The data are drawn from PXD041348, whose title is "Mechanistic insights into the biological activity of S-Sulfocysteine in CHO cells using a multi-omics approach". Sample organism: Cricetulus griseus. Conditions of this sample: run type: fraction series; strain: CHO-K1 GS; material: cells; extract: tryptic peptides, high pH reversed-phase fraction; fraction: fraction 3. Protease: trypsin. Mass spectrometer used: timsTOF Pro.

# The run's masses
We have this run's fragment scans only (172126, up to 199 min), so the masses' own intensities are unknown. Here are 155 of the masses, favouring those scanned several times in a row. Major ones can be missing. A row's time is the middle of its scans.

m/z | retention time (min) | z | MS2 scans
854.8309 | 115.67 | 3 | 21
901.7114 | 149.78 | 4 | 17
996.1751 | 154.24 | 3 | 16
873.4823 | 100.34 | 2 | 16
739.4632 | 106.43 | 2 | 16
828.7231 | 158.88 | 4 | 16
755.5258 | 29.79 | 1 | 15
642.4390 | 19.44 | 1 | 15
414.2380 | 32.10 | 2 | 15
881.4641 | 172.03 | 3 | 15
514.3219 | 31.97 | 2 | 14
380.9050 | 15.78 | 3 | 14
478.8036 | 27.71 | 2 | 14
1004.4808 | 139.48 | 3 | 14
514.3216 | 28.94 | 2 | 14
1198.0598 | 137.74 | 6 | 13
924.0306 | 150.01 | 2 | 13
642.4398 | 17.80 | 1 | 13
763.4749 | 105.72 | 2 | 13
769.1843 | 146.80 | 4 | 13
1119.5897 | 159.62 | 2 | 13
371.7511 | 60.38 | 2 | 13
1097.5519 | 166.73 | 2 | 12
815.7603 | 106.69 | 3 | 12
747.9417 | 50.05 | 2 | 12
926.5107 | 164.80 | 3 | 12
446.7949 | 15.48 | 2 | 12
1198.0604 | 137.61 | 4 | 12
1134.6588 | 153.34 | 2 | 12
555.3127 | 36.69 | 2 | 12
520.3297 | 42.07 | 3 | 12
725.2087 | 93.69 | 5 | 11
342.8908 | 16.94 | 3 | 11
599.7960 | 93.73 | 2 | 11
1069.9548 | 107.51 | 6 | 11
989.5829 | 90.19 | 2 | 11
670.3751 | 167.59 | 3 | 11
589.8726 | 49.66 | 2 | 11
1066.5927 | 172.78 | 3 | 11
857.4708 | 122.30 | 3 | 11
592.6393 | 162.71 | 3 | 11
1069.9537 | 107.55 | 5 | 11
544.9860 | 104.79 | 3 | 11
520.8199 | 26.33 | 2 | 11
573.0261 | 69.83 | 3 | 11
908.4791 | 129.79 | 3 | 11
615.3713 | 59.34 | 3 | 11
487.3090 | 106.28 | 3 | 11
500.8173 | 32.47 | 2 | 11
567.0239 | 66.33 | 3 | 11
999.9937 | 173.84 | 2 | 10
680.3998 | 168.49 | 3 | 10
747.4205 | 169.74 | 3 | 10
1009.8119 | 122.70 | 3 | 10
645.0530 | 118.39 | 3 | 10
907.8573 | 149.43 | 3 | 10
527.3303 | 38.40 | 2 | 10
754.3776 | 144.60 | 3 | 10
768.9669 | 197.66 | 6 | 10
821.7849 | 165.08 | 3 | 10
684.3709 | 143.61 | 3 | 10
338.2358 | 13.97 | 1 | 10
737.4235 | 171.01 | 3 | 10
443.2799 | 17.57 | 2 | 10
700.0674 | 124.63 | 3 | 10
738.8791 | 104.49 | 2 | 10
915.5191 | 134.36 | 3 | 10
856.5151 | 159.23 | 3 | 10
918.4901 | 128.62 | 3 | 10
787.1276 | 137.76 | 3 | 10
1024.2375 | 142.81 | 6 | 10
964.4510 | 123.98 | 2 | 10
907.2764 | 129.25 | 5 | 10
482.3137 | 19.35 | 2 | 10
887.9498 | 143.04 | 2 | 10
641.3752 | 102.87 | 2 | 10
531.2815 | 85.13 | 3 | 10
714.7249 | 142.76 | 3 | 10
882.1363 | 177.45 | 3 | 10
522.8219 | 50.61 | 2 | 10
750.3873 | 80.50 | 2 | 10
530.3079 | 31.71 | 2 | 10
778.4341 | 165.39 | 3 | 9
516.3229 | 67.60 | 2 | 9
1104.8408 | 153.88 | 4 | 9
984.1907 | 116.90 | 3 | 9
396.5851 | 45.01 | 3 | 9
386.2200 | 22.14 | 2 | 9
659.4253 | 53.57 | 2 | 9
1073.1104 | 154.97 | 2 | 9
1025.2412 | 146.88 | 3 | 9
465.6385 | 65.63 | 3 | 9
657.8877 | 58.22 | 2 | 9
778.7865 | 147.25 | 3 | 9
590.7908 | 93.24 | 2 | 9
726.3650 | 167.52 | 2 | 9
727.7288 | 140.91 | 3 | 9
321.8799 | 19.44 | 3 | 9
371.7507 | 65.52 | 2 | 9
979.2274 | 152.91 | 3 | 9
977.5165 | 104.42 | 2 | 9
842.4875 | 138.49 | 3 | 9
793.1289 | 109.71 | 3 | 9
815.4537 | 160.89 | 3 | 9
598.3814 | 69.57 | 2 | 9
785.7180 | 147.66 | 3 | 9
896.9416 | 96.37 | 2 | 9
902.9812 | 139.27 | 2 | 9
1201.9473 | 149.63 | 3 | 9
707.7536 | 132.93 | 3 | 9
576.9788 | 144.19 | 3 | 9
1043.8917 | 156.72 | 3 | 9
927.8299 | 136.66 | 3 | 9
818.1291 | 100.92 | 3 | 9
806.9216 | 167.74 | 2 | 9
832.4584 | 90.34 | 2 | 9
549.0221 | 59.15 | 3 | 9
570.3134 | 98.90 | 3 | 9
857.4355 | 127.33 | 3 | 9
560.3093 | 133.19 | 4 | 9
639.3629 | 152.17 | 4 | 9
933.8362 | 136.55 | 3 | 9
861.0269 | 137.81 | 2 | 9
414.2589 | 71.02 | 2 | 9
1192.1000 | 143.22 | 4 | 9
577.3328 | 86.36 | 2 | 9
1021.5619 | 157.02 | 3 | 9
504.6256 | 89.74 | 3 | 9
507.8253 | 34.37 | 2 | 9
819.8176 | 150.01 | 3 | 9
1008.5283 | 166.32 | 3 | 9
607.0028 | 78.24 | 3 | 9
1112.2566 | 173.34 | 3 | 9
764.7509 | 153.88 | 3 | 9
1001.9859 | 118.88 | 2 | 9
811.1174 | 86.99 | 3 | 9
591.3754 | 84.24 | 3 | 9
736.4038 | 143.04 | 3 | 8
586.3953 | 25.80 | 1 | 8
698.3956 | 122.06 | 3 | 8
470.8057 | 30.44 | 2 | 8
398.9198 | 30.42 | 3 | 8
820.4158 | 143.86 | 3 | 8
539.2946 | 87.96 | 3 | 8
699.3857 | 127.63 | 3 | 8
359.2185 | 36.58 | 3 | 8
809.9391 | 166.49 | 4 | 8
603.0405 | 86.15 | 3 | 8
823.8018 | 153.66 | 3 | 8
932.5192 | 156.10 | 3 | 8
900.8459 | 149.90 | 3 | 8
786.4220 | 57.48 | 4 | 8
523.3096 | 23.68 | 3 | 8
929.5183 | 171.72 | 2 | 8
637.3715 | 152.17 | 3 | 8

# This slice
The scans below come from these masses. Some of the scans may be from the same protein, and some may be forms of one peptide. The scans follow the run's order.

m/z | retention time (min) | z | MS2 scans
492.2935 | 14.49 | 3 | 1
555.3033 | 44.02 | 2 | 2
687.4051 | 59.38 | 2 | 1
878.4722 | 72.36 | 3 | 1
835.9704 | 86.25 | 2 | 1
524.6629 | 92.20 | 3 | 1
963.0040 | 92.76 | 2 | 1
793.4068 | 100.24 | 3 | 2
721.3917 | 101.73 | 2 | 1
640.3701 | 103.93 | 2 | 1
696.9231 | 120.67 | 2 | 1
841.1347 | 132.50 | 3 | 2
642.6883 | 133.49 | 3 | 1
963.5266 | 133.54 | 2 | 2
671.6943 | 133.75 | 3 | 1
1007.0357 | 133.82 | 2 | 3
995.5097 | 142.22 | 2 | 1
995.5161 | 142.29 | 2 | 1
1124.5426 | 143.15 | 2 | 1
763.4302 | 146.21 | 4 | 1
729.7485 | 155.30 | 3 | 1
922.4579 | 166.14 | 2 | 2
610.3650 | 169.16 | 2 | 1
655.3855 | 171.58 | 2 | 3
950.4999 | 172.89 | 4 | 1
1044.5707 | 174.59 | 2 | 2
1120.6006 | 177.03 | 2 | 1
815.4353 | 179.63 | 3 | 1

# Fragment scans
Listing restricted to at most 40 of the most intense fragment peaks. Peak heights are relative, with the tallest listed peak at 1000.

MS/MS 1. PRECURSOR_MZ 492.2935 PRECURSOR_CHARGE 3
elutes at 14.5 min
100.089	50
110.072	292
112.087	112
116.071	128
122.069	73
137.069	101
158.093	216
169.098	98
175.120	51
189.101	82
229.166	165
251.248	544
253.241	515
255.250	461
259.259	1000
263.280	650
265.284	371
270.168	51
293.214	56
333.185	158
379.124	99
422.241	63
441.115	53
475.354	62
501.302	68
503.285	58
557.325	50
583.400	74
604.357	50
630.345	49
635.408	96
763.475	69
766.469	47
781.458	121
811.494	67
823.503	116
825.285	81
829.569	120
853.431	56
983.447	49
Ions assigned: no assignments
Candidates, best first: none found

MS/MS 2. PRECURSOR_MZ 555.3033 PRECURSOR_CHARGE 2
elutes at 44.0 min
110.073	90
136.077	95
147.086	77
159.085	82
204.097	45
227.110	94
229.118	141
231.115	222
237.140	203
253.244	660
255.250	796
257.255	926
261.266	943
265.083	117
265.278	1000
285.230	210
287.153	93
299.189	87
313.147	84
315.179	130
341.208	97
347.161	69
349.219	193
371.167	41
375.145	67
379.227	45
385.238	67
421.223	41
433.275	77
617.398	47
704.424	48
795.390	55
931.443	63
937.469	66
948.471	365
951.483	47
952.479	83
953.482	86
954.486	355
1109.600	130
Ions assigned: 1109.600 = precursor, 433.275 = b(2), 704.424 = b(5), 617.398 = b(4)
Candidates, best first:
#1 [TMTpro]-AGLASC[Carbamidomethyl]AR: 90%
Protein: SH3 and PX domain-containing protein 2A (Sh3pxd2a, A0A8C2QLR4)

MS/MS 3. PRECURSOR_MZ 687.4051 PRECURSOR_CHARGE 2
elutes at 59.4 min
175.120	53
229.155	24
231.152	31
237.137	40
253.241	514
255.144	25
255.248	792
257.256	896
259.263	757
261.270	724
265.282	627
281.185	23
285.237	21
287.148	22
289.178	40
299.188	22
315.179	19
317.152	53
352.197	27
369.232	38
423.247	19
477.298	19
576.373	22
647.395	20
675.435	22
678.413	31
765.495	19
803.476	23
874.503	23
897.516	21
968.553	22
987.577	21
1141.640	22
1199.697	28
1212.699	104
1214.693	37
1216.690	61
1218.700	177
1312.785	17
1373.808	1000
Ions assigned: 1373.808 = precursor, 175.120 = y(1), 678.413 = precursor-H2O++, 1199.697 = b(9), 352.197 = y(3)-NH3, 255.144 = y(2)-NH3, 968.553 = y(9), 675.435 = b(4), 576.373 = b(3), 987.577 = b(7)-H2O, 897.516 = y(8), 477.298 = b(2)
Candidates, best first:
#1 [TMTpro]-TAVVQTTPPR: 90%
Protein: Transmembrane protein 209 (Tmem209, A0A9J7F3K0)

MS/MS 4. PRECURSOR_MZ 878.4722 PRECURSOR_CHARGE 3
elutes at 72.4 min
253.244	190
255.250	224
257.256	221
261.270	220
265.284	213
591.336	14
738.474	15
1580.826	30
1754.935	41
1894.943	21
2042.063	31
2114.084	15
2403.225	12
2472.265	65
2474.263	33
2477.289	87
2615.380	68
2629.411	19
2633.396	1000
Ions assigned: 2633.396 = precursor, 1580.826 = b(9), 2114.084 = y(14), 738.474 = y(4), 591.336 = b(3)
Candidates, best first:
#1 [TMTpro]-SQAPC[Carbamidomethyl]ANK[TMTpro]DEADLSSK[TMTpro]: 90%
Protein: Transmembrane protein 209 (Tmem209, A0A9J7F3K0)

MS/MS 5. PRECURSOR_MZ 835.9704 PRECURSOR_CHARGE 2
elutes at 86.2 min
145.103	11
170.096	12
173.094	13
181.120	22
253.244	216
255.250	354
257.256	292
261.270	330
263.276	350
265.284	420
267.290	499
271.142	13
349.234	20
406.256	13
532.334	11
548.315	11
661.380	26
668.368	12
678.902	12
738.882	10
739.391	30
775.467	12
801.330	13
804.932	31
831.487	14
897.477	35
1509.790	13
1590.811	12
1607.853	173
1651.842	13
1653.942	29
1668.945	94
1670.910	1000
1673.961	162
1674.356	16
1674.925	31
Ions assigned: 897.477 = y(6), 739.391 = y(4), 661.380 = b(3), 831.487 = b(5), 668.368 = y(3), 532.334 = b(2)
Candidates, best first:
#1 [TMTpro]-NIELGTAC[Carbamidomethyl]GK[TMTpro]: 65%
Protein: Large ribosomal subunit protein eL30 (Rpl30, A0A8C2MLW9), if the peptide is right

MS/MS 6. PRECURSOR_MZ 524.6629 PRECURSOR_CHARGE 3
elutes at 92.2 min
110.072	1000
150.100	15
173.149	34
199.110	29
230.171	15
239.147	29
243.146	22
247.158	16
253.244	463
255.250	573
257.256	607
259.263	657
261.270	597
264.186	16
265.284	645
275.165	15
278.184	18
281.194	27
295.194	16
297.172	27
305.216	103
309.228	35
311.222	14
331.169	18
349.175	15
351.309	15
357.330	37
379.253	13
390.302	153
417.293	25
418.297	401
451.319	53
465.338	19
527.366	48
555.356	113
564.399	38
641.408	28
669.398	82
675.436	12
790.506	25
Ions assigned: 110.072 = immonium H, 418.297 = b(1), 390.302 = a(1), 555.356 = b(2), 305.216 = whole tag, 669.398 = b(3), 451.319 = y(1), 527.366 = a(2), 564.399 = y(2), 641.408 = a(3), 278.184 = b(2)++, 675.436 = y(3)-H2O
Candidates, best first:
#1 [TMTpro]-LHNIPELK[TMTpro]: 98%
Protein: TBC1 domain family member 17 (I79_019298, G3I717)

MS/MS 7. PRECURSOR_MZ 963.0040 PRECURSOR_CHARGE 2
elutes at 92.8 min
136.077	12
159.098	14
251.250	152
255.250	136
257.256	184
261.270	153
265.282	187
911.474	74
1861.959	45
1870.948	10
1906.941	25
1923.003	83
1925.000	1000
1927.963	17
Ions assigned: 1925.000 = precursor, 136.077 = immonium Y
Candidates, best first:
#1 [TMTpro]-QAGAGYWGEYSK[TMTpro]: 60%
Protein: Sphingomyelin phosphodiesterase (Smpd1, A0A061IEQ5), if the peptide is right

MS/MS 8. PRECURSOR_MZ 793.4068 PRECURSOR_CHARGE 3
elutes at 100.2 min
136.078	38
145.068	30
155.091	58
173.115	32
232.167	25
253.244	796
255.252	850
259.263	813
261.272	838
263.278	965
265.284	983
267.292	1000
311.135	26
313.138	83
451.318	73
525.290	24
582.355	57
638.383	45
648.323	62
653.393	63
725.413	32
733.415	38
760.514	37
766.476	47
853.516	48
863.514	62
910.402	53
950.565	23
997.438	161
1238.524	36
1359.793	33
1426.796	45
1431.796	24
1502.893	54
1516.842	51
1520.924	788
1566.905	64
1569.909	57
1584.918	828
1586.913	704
Ions assigned: 997.438 = b(8), 451.318 = y(1), 653.393 = y(3), 582.355 = y(2), 910.402 = b(7), 853.516 = y(5), 766.476 = y(4), 1238.524 = b(11)
Candidates, best first:
#1 [TMTpro]-GSSGDSDSPGSSSLSLAMK[TMTpro]: 90%
Protein: SH3 and PX domain-containing protein 2A (Sh3pxd2a, A0A8C2QLR4)

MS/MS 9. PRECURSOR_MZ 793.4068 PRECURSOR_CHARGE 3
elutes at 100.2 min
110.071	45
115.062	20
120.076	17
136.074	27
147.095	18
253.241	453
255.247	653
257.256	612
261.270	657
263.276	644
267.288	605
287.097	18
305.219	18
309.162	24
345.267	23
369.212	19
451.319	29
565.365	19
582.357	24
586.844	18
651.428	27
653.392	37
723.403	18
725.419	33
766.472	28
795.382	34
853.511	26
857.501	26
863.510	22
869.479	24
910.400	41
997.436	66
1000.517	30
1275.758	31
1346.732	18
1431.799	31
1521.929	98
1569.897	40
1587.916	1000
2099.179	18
Same precursor as scan 8 and at about the same time. The peaks in common include that scan's b(7), b(8), y(1), y(2), y(3), y(4) and y(5).
Ions assigned: 997.436 = b(8), 910.400 = b(7), 653.392 = y(3), 795.382 = b(6), 451.319 = y(1), 766.472 = y(4), 853.511 = y(5), 582.357 = y(2)
Candidates, best first:
#1 [TMTpro]-GSSGDSDSPGSSSLSLAMK[TMTpro]: 90%
Protein: SH3 and PX domain-containing protein 2A (Sh3pxd2a, A0A8C2QLR4)

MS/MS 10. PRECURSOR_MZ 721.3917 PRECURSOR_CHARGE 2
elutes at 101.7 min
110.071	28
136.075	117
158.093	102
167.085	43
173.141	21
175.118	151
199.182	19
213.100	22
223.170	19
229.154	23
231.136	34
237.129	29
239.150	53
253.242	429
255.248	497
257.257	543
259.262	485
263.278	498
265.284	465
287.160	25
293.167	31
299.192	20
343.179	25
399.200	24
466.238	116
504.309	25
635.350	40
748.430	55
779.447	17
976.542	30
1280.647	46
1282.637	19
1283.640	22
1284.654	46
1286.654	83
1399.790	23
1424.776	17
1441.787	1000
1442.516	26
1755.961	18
Ions assigned: 175.118 = y(1), 136.075 = immonium Y, 466.238 = y(3), 158.093 = y(1)-NH3, 748.430 = b(4), 635.350 = b(3), 976.542 = b(6), 504.309 = b(2)
Candidates, best first:
#1 [TMTpro]-AQMLLDQYR: 90%
Protein: Alpha-mannosidase (Man2a1, A0A8C2LPL6)

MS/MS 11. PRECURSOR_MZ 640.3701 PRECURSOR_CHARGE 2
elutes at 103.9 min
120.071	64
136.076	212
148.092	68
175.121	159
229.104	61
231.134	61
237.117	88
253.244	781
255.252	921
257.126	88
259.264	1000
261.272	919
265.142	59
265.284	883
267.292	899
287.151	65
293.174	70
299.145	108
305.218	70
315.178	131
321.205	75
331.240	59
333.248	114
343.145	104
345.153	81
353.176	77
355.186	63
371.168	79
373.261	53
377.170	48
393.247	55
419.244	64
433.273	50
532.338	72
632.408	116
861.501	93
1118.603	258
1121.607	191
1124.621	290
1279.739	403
Ions assigned: 1279.739 = precursor, 175.121 = y(1), 861.501 = b(5), 419.244 = y(3), 433.273 = b(1)
Candidates, best first:
#1 [TMTpro]-QIVSEMLR: 30%
Protein: AP-2 complex subunit alpha (Ap2a1, A0A8C2QD33), if the peptide is right

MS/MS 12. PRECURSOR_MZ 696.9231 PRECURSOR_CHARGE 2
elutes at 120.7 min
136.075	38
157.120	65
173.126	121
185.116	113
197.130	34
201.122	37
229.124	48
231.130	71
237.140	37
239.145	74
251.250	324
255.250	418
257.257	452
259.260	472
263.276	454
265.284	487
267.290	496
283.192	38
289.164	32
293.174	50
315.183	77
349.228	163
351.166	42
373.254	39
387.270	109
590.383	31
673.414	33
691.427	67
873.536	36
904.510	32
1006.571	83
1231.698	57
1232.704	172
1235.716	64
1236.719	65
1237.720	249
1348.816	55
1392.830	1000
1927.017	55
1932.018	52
Ions assigned: 1392.830 = precursor, 387.270 = y(3), 1006.571 = b(7), 691.427 = b(4), 293.174 = y(5)-H2O++, 873.536 = b(6)-H2O, 673.414 = b(4)-H2O, 904.510 = y(8), 590.383 = b(3)
Candidates, best first:
#1 [TMTpro]-ALTTVTDLVR: 90%
Protein: Sphingomyelin phosphodiesterase (Smpd1, A0A061IEQ5)

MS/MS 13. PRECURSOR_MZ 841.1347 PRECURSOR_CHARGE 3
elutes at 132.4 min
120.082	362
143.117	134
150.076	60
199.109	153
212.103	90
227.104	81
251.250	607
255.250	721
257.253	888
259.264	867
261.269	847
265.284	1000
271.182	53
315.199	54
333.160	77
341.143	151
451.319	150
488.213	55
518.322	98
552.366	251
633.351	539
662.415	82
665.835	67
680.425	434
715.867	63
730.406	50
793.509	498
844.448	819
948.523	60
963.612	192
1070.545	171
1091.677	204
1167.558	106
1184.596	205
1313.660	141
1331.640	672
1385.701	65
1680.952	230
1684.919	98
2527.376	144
Ions assigned: 844.448 = b(5), 1331.640 = b(9), 633.351 = b(3), 793.509 = y(4), 680.425 = y(3), 120.082 = immonium F, 552.366 = y(2), 1184.596 = b(8), 1091.677 = y(8), 963.612 = y(6), 1070.545 = b(7), 199.109 = int. PE-CO, 341.143 = int. NPE, 451.319 = y(1), 1313.660 = b(9)-H2O, 1167.558 = b(8)-NH3, 518.322 = b(2), 212.103 = int. PN, 662.415 = y(3)-H2O, 227.104 = int. PE, 488.213 = int. PENF, 730.406 = b(4)
Candidates, best first:
#1 [TMTpro]-NVDPNPENFVGAGIIQTK[TMTpro]: 99%
Protein: AP-2 complex subunit alpha (Ap2a1, A0A8C2QD33)

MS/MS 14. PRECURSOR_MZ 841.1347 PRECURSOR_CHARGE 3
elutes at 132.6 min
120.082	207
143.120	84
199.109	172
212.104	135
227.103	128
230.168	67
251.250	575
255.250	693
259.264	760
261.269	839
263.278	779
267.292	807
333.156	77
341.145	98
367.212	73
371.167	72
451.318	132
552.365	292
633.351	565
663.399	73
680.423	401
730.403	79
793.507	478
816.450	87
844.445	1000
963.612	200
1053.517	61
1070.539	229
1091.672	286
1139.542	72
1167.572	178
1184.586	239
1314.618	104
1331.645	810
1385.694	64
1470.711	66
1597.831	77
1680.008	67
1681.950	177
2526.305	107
Same precursor as scan 13 and at about the same time. Shared peaks include that scan's b(8), b(9), y(1), y(2), y(3), y(4), y(6) and y(8).
Ions assigned: 844.445 = b(5), 1331.645 = b(9), 633.351 = b(3), 793.507 = y(4), 680.423 = y(3), 552.365 = y(2), 1091.672 = y(8), 1184.586 = b(8), 1070.539 = b(7), 120.082 = immonium F, 963.612 = y(6), 199.109 = int. PE-CO, 212.104 = int. PN, 451.318 = y(1), 227.103 = int. PE, 1314.618 = b(9)-NH3, 341.145 = int. NPE, 816.450 = a(5), 730.403 = b(4), 663.399 = y(3)-NH3, 1470.711 = b(11)-NH3, 1053.517 = b(7)-NH3
Candidates, best first:
#1 [TMTpro]-NVDPNPENFVGAGIIQTK[TMTpro]: 99%
Protein: AP-2 complex subunit alpha (Ap2a1, A0A8C2QD33)

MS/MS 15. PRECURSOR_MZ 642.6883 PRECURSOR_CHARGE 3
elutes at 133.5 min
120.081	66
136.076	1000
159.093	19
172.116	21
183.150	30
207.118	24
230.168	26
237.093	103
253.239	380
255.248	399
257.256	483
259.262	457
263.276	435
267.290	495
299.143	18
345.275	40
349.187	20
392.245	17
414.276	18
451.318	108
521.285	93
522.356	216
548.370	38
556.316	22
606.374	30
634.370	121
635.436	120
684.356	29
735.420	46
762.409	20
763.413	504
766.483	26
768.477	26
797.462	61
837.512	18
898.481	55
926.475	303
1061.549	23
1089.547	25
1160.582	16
Ions assigned: 136.076 = immonium Y, 763.413 = b(4), 926.475 = b(5), 522.356 = y(2), 634.370 = b(3), 635.436 = y(3), 451.318 = y(1), 521.285 = b(2), 898.481 = a(5), 735.420 = a(4), 606.374 = a(3), 766.483 = y(4), 1089.547 = b(6), 1061.549 = a(6), 837.512 = y(5), 392.245 = b(1), 1160.582 = b(7)
Candidates, best first:
#1 [TMTpro]-SEIEYYAMLAK[TMTpro]: 99%
Protein: Large ribosomal subunit protein eL30 (Rpl30, A0A8C2MLW9)

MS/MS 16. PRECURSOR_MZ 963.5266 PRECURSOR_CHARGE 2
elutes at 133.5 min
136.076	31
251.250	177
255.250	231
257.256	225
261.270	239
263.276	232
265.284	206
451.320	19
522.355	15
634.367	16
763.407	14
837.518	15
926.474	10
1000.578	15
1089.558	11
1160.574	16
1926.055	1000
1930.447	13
Same neutral mass as scan 15, at another charge and at about the same time. Recurring here: scan 15's b(3), b(4), b(5), b(6), b(7), y(1), y(2) and y(5).
Ions assigned: 1926.055 = precursor, 136.076 = immonium Y, 451.320 = y(1), 634.367 = b(3), 1160.574 = b(7), 522.355 = y(2), 837.518 = y(5), 1000.578 = y(6), 763.407 = b(4), 1089.558 = b(6), 926.474 = b(5)
Candidates, best first:
#1 [TMTpro]-SEIEYYAMLAK[TMTpro]: 90%
Protein: Large ribosomal subunit protein eL30 (Rpl30, A0A8C2MLW9)

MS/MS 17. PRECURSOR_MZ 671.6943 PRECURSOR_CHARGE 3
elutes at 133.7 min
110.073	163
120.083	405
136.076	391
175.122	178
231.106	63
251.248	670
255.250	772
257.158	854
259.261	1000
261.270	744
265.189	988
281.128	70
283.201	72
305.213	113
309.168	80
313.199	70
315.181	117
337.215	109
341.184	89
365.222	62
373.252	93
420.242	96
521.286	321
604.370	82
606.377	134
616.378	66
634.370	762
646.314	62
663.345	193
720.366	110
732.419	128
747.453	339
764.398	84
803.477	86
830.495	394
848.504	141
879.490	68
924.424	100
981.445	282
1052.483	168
Ions assigned: 257.158 = y(2)-NH3, 634.370 = b(3), 830.495 = b(5)-H2O, 136.076 = immonium Y, 747.453 = b(4), 521.286 = b(2), 981.445 = y(8), 663.345 = y(5), 175.122 = y(1), 1052.483 = y(9), 848.504 = b(5), 606.377 = a(3), 305.213 = whole tag, 924.424 = y(7), 420.242 = b(1), 764.398 = y(6), 646.314 = y(5)-NH3
Candidates, best first:
#1 [TMTpro]-DTLLTLAGC[Carbamidomethyl]TPYEVR: 99%
Protein: LOW QUALITY PROTEIN: probable E3 ubiquitin-protein ligase IRF2BPL (Irf2bpl, A0A9J7G4F0)

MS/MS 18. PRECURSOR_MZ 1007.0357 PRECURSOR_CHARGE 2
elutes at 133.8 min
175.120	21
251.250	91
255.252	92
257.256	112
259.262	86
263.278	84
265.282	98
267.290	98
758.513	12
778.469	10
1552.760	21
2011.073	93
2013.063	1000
Ions assigned: 2013.063 = precursor, 175.120 = y(1)
Candidates, best first:
#1 [TMTpro]-DTLLTLAGC[Carbamidomethyl]TPYEVR: 60%
Protein: LOW QUALITY PROTEIN: probable E3 ubiquitin-protein ligase IRF2BPL (Irf2bpl, A0A9J7G4F0), if the peptide is right

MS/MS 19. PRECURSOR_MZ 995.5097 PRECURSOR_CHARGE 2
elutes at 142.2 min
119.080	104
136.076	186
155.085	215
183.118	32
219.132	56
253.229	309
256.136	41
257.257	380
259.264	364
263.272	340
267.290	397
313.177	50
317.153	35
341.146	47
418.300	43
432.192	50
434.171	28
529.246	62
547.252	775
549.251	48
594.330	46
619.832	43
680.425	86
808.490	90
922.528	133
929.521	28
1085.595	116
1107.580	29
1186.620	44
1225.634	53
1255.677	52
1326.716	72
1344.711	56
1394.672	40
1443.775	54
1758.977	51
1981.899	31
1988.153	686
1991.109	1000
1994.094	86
Ions assigned: 547.252 = y(5), 136.076 = immonium Y, 922.528 = b(5), 1085.595 = b(6), 808.490 = b(4), 680.425 = b(3), 1326.716 = b(9)-H2O, 529.246 = y(5)-H2O, 1344.711 = b(9), 1443.775 = b(10), 1255.677 = b(8)-H2O, 432.192 = y(4)-H2O, 1186.620 = b(7), 418.300 = b(1)
Candidates, best first:
#1 [TMTpro]-LYVQNYTSAVPGTC[Carbamidomethyl]L: 99%
Protein: Sorting nexin-27 (Snx27, A0A2Z6LI68)

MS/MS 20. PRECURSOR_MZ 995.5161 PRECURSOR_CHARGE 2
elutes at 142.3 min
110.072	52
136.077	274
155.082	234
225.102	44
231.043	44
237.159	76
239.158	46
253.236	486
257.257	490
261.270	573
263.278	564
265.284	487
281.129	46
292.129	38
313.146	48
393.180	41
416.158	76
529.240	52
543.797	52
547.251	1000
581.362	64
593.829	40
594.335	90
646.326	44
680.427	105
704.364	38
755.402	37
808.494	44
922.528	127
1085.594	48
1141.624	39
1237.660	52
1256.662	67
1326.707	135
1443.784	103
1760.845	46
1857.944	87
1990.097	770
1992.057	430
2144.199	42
The same precursor as scan 19 and at about the same time. Recurring here: scan 19's b(3), b(4), b(5), b(6), b(10) and y(5).
Ions assigned: 547.251 = y(5), 136.077 = immonium Y, 1326.707 = b(9)-H2O, 922.528 = b(5), 680.427 = b(3), 1443.784 = b(10), 416.158 = int. PGTC[Carbamidomethyl], 1256.662 = b(8)-NH3, 581.362 = b(2), 529.240 = y(5)-H2O, 1085.594 = b(6), 808.494 = b(4), 646.326 = y(6), 393.180 = y(3), 292.129 = y(2)
Candidates, best first:
#1 [TMTpro]-LYVQNYTSAVPGTC[Carbamidomethyl]L: 99%
Protein: Sorting nexin-27 (Snx27, A0A2Z6LI68)

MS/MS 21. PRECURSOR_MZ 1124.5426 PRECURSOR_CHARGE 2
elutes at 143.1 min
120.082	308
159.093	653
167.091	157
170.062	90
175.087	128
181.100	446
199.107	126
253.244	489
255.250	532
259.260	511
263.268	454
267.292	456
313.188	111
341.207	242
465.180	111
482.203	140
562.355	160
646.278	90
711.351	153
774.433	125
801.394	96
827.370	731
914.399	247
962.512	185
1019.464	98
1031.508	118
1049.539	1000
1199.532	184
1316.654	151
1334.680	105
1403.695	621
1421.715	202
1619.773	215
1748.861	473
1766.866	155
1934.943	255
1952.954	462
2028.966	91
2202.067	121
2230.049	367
Ions assigned: 1049.539 = b(8), 827.370 = y(6), 159.093 = immonium W, 1403.695 = b(12)-H2O, 1748.861 = b(15)-H2O, 1952.954 = b(16), 120.082 = immonium F, 1934.943 = b(16)-H2O, 914.399 = y(7), 1421.715 = b(12), 962.512 = b(7), 1199.532 = y(10), 562.355 = b(3), 1766.866 = b(15), 1316.654 = b(11)-H2O, 482.203 = y(3), 199.107 = int. PT, 774.433 = b(5), 465.180 = y(3)-NH3, 1334.680 = b(11)
Candidates, best first:
#1 [TMTpro]-LGSPDSTSPSTSPTFWNY: 90%
Protein: Transmembrane protein 209 (Tmem209, A0A9J7F3K0)

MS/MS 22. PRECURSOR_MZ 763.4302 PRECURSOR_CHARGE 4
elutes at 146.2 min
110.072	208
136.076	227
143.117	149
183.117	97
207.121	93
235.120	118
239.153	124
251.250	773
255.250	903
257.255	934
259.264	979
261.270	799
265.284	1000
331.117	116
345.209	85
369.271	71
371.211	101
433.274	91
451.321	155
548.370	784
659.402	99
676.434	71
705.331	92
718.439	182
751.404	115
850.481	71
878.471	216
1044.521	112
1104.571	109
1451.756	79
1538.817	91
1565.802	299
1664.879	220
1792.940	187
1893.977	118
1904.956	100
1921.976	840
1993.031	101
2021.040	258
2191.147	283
Ions assigned: 1921.976 = b(14), 548.370 = y(2), 1565.802 = b(11), 2191.147 = b(17), 2021.040 = b(15), 1664.879 = b(12), 878.471 = b(5), 110.072 = immonium H, 1792.940 = b(13), 718.439 = b(4), 451.321 = y(1), 1893.977 = a(14), 1104.571 = b(7), 1904.956 = b(14)-NH3, 659.402 = y(3)-NH3, 705.331 = int. PHNVQE, 433.274 = b(1), 1451.756 = b(10), 850.481 = a(5), 676.434 = y(3)
Candidates, best first:
#1 [TMTpro]-QLTAC[Carbamidomethyl]PELPHNVQEVLGLAQPK[TMTpro]: 99%
Protein: TBC1 domain family member 17 (I79_019298, G3I717)

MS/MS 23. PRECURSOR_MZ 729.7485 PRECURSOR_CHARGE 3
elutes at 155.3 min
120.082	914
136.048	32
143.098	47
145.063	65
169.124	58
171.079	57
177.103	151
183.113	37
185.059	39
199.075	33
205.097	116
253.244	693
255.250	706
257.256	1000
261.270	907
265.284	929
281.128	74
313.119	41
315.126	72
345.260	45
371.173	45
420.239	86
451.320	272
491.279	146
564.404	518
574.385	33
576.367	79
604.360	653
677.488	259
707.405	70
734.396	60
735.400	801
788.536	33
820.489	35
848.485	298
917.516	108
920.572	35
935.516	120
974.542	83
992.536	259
Ions assigned: 120.082 = immonium F, 735.400 = b(4), 604.360 = b(3), 564.404 = y(2), 848.485 = b(5), 451.320 = y(1), 992.536 = b(7), 677.488 = y(3), 177.103 = int. GF-CO, 491.279 = b(2), 935.516 = b(6), 205.097 = int. GF, 917.516 = b(6)-H2O, 420.239 = b(1), 576.367 = a(3), 707.405 = a(4), 820.489 = a(5), 920.572 = y(5)
Candidates, best first:
#1 [TMTpro]-DALMLSGFGANEILK[TMTpro]: 99%
Protein: TBC1 domain family member 17 (I79_019298, G3I717)

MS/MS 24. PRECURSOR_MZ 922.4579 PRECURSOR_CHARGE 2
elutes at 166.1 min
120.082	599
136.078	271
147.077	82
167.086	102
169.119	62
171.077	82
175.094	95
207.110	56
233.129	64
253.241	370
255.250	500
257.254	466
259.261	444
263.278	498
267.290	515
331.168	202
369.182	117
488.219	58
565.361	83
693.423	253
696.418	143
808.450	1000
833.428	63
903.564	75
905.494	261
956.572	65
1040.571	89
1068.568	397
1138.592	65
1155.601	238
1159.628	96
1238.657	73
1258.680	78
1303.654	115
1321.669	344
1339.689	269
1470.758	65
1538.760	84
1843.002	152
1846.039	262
Ions assigned: 808.450 = b(4), 120.082 = immonium F, 1068.568 = b(6), 136.078 = immonium Y, 1339.689 = b(9)-H2O, 905.494 = b(5), 693.423 = b(3), 1155.601 = b(7), 1040.571 = a(6), 565.361 = b(2), 1238.657 = b(8)-H2O, 1138.592 = b(7)-NH3
Candidates, best first:
#1 [TMTpro]-FLQDPYSTTFSSF: 99%
Protein: TBC1 domain family member 17 (I79_019298, G3I717)

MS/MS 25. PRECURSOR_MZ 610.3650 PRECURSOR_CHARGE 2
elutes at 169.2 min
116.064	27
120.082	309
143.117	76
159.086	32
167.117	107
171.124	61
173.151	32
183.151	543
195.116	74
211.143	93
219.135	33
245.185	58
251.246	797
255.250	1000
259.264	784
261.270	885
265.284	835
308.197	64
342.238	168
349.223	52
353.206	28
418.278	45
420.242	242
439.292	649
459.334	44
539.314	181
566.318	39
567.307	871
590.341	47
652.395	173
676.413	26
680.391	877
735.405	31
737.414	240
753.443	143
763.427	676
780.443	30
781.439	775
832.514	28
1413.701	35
Ions assigned: 680.391 = b(3), 567.307 = b(2), 781.439 = b(4), 763.427 = b(4)-H2O, 439.292 = y(4), 120.082 = immonium F, 420.242 = b(1), 539.314 = a(2), 652.395 = a(3), 342.238 = y(3), 753.443 = a(4), 211.143 = int. PL, 308.197 = int. PPL, 245.185 = y(2)
Candidates, best first:
#1 [TMTpro]-DFLTPPLL: 99%
Protein: AP-2 complex subunit alpha (Ap2a1, A0A8C2QD33)

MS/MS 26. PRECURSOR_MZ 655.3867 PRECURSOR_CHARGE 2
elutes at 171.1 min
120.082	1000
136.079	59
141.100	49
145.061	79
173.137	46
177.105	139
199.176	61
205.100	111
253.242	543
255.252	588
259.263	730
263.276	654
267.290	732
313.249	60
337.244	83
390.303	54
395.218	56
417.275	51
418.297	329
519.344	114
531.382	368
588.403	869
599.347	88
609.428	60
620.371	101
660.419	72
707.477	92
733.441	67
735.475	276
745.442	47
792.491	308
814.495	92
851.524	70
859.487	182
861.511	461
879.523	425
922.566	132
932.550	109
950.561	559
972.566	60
Ions assigned: 120.082 = immonium F, 588.403 = b(3), 950.561 = b(7), 861.511 = b(6)-H2O, 879.523 = b(6), 531.382 = b(2), 418.297 = b(1), 792.491 = b(5), 735.475 = b(4), 922.566 = a(7), 932.550 = b(7)-H2O, 707.477 = a(4), 145.061 = int. GS, 851.524 = a(6), 390.303 = a(1)
Candidates, best first:
#1 [TMTpro]-LLGFGSALLD: 99%
Protein: AP-2 complex subunit alpha (Ap2a1, A0A8C2QD33)

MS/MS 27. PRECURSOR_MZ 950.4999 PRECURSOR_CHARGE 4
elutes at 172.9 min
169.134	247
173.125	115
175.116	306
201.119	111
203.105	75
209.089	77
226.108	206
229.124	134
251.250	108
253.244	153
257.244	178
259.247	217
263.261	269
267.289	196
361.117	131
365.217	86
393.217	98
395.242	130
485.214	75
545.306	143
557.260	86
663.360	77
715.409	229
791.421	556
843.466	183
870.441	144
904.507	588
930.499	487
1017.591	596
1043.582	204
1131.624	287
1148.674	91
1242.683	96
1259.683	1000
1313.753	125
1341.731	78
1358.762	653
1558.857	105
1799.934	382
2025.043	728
Ions assigned: 1259.683 = b(8), 2025.043 = y(18), 1358.762 = b(9), 1017.591 = b(6), 904.507 = b(5), 791.421 = b(4), 930.499 = y(8), 1799.934 = y(16), 175.116 = y(1), 1131.624 = b(7), 715.409 = y(6), 1043.582 = y(9), 843.466 = y(7), 545.306 = y(4), 361.117 = int. C[Carbamidomethyl]AE, 1558.857 = b(11), 1341.731 = b(9)-NH3, 663.360 = b(3), 485.214 = int. QPVC[Carbamidomethyl]
Candidates, best first:
#1 [TMTpro]-QTEQLLNQVLSSEPQPVC[Carbamidomethyl]AESLLSQAVEQLR: 99%
Protein: Pleckstrin homology domain containing, family O member 2 (Plekho2, A0A3L7HVZ0)

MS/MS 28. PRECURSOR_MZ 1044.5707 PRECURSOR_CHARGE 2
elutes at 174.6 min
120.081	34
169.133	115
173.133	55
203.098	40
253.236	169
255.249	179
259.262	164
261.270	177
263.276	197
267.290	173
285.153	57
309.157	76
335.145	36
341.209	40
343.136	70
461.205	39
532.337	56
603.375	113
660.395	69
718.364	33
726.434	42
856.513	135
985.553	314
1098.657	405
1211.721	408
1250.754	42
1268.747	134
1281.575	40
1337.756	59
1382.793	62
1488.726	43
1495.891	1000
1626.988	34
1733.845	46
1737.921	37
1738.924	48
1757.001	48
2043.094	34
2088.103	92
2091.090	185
Ions assigned: 1495.891 = b(12), 1211.721 = b(9), 1098.657 = b(8), 985.553 = b(7), 856.513 = b(6), 1268.747 = b(10), 603.375 = b(3), 660.395 = b(4), 1382.793 = b(11), 285.153 = int. IGN, 532.337 = b(2), 1738.924 = b(14)-NH3, 1250.754 = b(10)-H2O, 461.205 = int. MEIS, 1737.921 = b(14)-H2O
Candidates, best first:
#1 [TMTpro]-NLAGPVEIIGNIMEISN: 99%
Protein: SH3 and PX domain-containing protein 2A (Sh3pxd2a, A0A8C2QLR4)

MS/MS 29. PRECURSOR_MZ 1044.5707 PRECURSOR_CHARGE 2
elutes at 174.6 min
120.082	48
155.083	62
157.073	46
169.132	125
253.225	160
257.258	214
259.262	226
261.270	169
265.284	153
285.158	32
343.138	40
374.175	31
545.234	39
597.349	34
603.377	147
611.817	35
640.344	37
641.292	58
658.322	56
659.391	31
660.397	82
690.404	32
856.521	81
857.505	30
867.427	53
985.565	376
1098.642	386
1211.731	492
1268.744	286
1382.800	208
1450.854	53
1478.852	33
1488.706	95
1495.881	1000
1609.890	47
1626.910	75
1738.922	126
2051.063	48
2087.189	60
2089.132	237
Same precursor as scan 28 and at about the same time. Shared peaks include that scan's b(4), b(6), b(7), b(8), b(9), b(10), b(11) and b(12).
Ions assigned: 1495.881 = b(12), 1211.731 = b(9), 1098.642 = b(8), 985.565 = b(7), 1268.744 = b(10), 1382.800 = b(11), 603.377 = b(3), 1738.922 = b(14)-NH3, 660.397 = b(4), 856.521 = b(6), 1626.910 = b(13), 155.083 = int. GP, 1609.890 = b(13)-NH3, 1478.852 = b(12)-NH3, 374.175 = int. IME
Candidates, best first:
#1 [TMTpro]-NLAGPVEIIGNIMEISN: 99%
Protein: SH3 and PX domain-containing protein 2A (Sh3pxd2a, A0A8C2QLR4)

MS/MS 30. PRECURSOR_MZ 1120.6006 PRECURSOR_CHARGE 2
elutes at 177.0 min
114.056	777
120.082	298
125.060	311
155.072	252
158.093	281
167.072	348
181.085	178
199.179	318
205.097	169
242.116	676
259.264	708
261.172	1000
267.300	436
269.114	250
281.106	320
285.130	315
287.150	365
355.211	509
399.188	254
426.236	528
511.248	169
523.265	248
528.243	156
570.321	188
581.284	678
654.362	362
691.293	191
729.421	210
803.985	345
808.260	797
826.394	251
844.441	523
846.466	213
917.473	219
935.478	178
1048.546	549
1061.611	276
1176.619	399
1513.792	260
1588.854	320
Ions assigned: 114.056 = b(1), 242.116 = b(2), 426.236 = b(4), 844.441 = y(8), 158.093 = y(1)-NH3, 1513.792 = y(14)-NH3, 729.421 = y(7), 935.478 = b(9)-NH3
Candidates, best first:
#1 [Acetyl]-AQLANIGELLSMLDSPTLGVR: 50%
Protein: Hamartin isoform X1 (Tsc1, A0A8C2MH74), if the peptide is right

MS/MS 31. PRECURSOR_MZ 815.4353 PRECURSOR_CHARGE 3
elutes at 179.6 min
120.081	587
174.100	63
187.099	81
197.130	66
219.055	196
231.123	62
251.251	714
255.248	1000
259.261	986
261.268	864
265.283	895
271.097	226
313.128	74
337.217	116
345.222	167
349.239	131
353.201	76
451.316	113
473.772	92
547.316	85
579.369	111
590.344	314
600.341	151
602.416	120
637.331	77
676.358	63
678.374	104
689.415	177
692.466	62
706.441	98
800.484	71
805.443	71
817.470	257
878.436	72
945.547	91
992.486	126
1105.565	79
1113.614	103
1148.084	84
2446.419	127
Ions assigned: no assignments
Candidates, best first: none found

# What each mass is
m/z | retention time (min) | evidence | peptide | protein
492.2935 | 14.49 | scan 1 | unassigned | -
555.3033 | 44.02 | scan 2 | [TMTpro]-AGLASC[Carbamidomethyl]AR | Sh3pxd2a
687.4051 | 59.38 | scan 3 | [TMTpro]-TAVVQTTPPR | Tmem209
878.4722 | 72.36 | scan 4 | [TMTpro]-SQAPC[Carbamidomethyl]ANK[TMTpro]DEADLSSK[TMTpro] | Tmem209
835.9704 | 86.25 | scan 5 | [TMTpro]-NIELGTAC[Carbamidomethyl]GK[TMTpro] (uncertain) | Rpl30, if the peptide is right
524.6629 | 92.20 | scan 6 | [TMTpro]-LHNIPELK[TMTpro] | TBC1 domain family member 17 (G3I717)
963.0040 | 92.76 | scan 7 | [TMTpro]-QAGAGYWGEYSK[TMTpro] (uncertain) | Smpd1, if the peptide is right
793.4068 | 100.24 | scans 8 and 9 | [TMTpro]-GSSGDSDSPGSSSLSLAMK[TMTpro] | Sh3pxd2a
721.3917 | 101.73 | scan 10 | [TMTpro]-AQMLLDQYR | Man2a1
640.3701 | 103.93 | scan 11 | [TMTpro]-QIVSEMLR (only a guess) | Ap2a1, if the peptide is right
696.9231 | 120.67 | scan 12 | [TMTpro]-ALTTVTDLVR | Smpd1
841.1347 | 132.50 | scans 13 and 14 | [TMTpro]-NVDPNPENFVGAGIIQTK[TMTpro] | Ap2a1
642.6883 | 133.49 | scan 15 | [TMTpro]-SEIEYYAMLAK[TMTpro] | Rpl30
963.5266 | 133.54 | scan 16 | [TMTpro]-SEIEYYAMLAK[TMTpro] | Rpl30
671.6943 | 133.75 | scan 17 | [TMTpro]-DTLLTLAGC[Carbamidomethyl]TPYEVR | Irf2bpl
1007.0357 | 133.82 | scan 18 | [TMTpro]-DTLLTLAGC[Carbamidomethyl]TPYEVR (uncertain) | Irf2bpl, if the peptide is right
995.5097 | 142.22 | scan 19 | [TMTpro]-LYVQNYTSAVPGTC[Carbamidomethyl]L | Snx27
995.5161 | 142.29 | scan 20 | [TMTpro]-LYVQNYTSAVPGTC[Carbamidomethyl]L | Snx27
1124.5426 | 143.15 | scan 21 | [TMTpro]-LGSPDSTSPSTSPTFWNY | Tmem209
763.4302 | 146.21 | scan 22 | [TMTpro]-QLTAC[Carbamidomethyl]PELPHNVQEVLGLAQPK[TMTpro] | TBC1 domain family member 17 (G3I717)
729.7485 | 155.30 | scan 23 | [TMTpro]-DALMLSGFGANEILK[TMTpro] | TBC1 domain family member 17 (G3I717)
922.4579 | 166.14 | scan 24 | [TMTpro]-FLQDPYSTTFSSF | TBC1 domain family member 17 (G3I717)
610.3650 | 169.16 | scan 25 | [TMTpro]-DFLTPPLL | Ap2a1
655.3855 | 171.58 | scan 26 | [TMTpro]-LLGFGSALLD | Ap2a1
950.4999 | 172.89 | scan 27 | [TMTpro]-QTEQLLNQVLSSEPQPVC[Carbamidomethyl]AESLLSQAVEQLR | Plekho2
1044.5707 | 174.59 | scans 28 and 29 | [TMTpro]-NLAGPVEIIGNIMEISN | Sh3pxd2a
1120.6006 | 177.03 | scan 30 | [Acetyl]-AQLANIGELLSMLDSPTLGVR (uncertain) | Tsc1, if the peptide is right
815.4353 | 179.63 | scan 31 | unassigned | -

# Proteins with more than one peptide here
- Scans 2, 8, 9, 28 and 29: 3 peptides of SH3 and PX domain-containing protein 2A (Sh3pxd2a, A0A8C2QLR4). These scans cover residues 333-349, 636-654 and 742-749 of its 1125 residues.
- Scans 3, 4 and 21: 3 peptides of Transmembrane protein 209 (Tmem209, A0A9J7F3K0). These scans cover residues 132-141, 281-298 and 320-335 of its 584 residues.
- Scans 6, 22, 23 and 24: 4 peptides of TBC1 domain family member 17 (I79_019298, G3I717). These scans cover residues 215-227, 297-304, 565-579 and 603-624 of its 673 residues.
- Scans 13, 14, 25 and 26: 3 peptides of AP-2 complex subunit alpha (Ap2a1, A0A8C2QD33). These scans cover residues 833-840 and 908-935 of its 977 residues. Scan 11 may belong here too.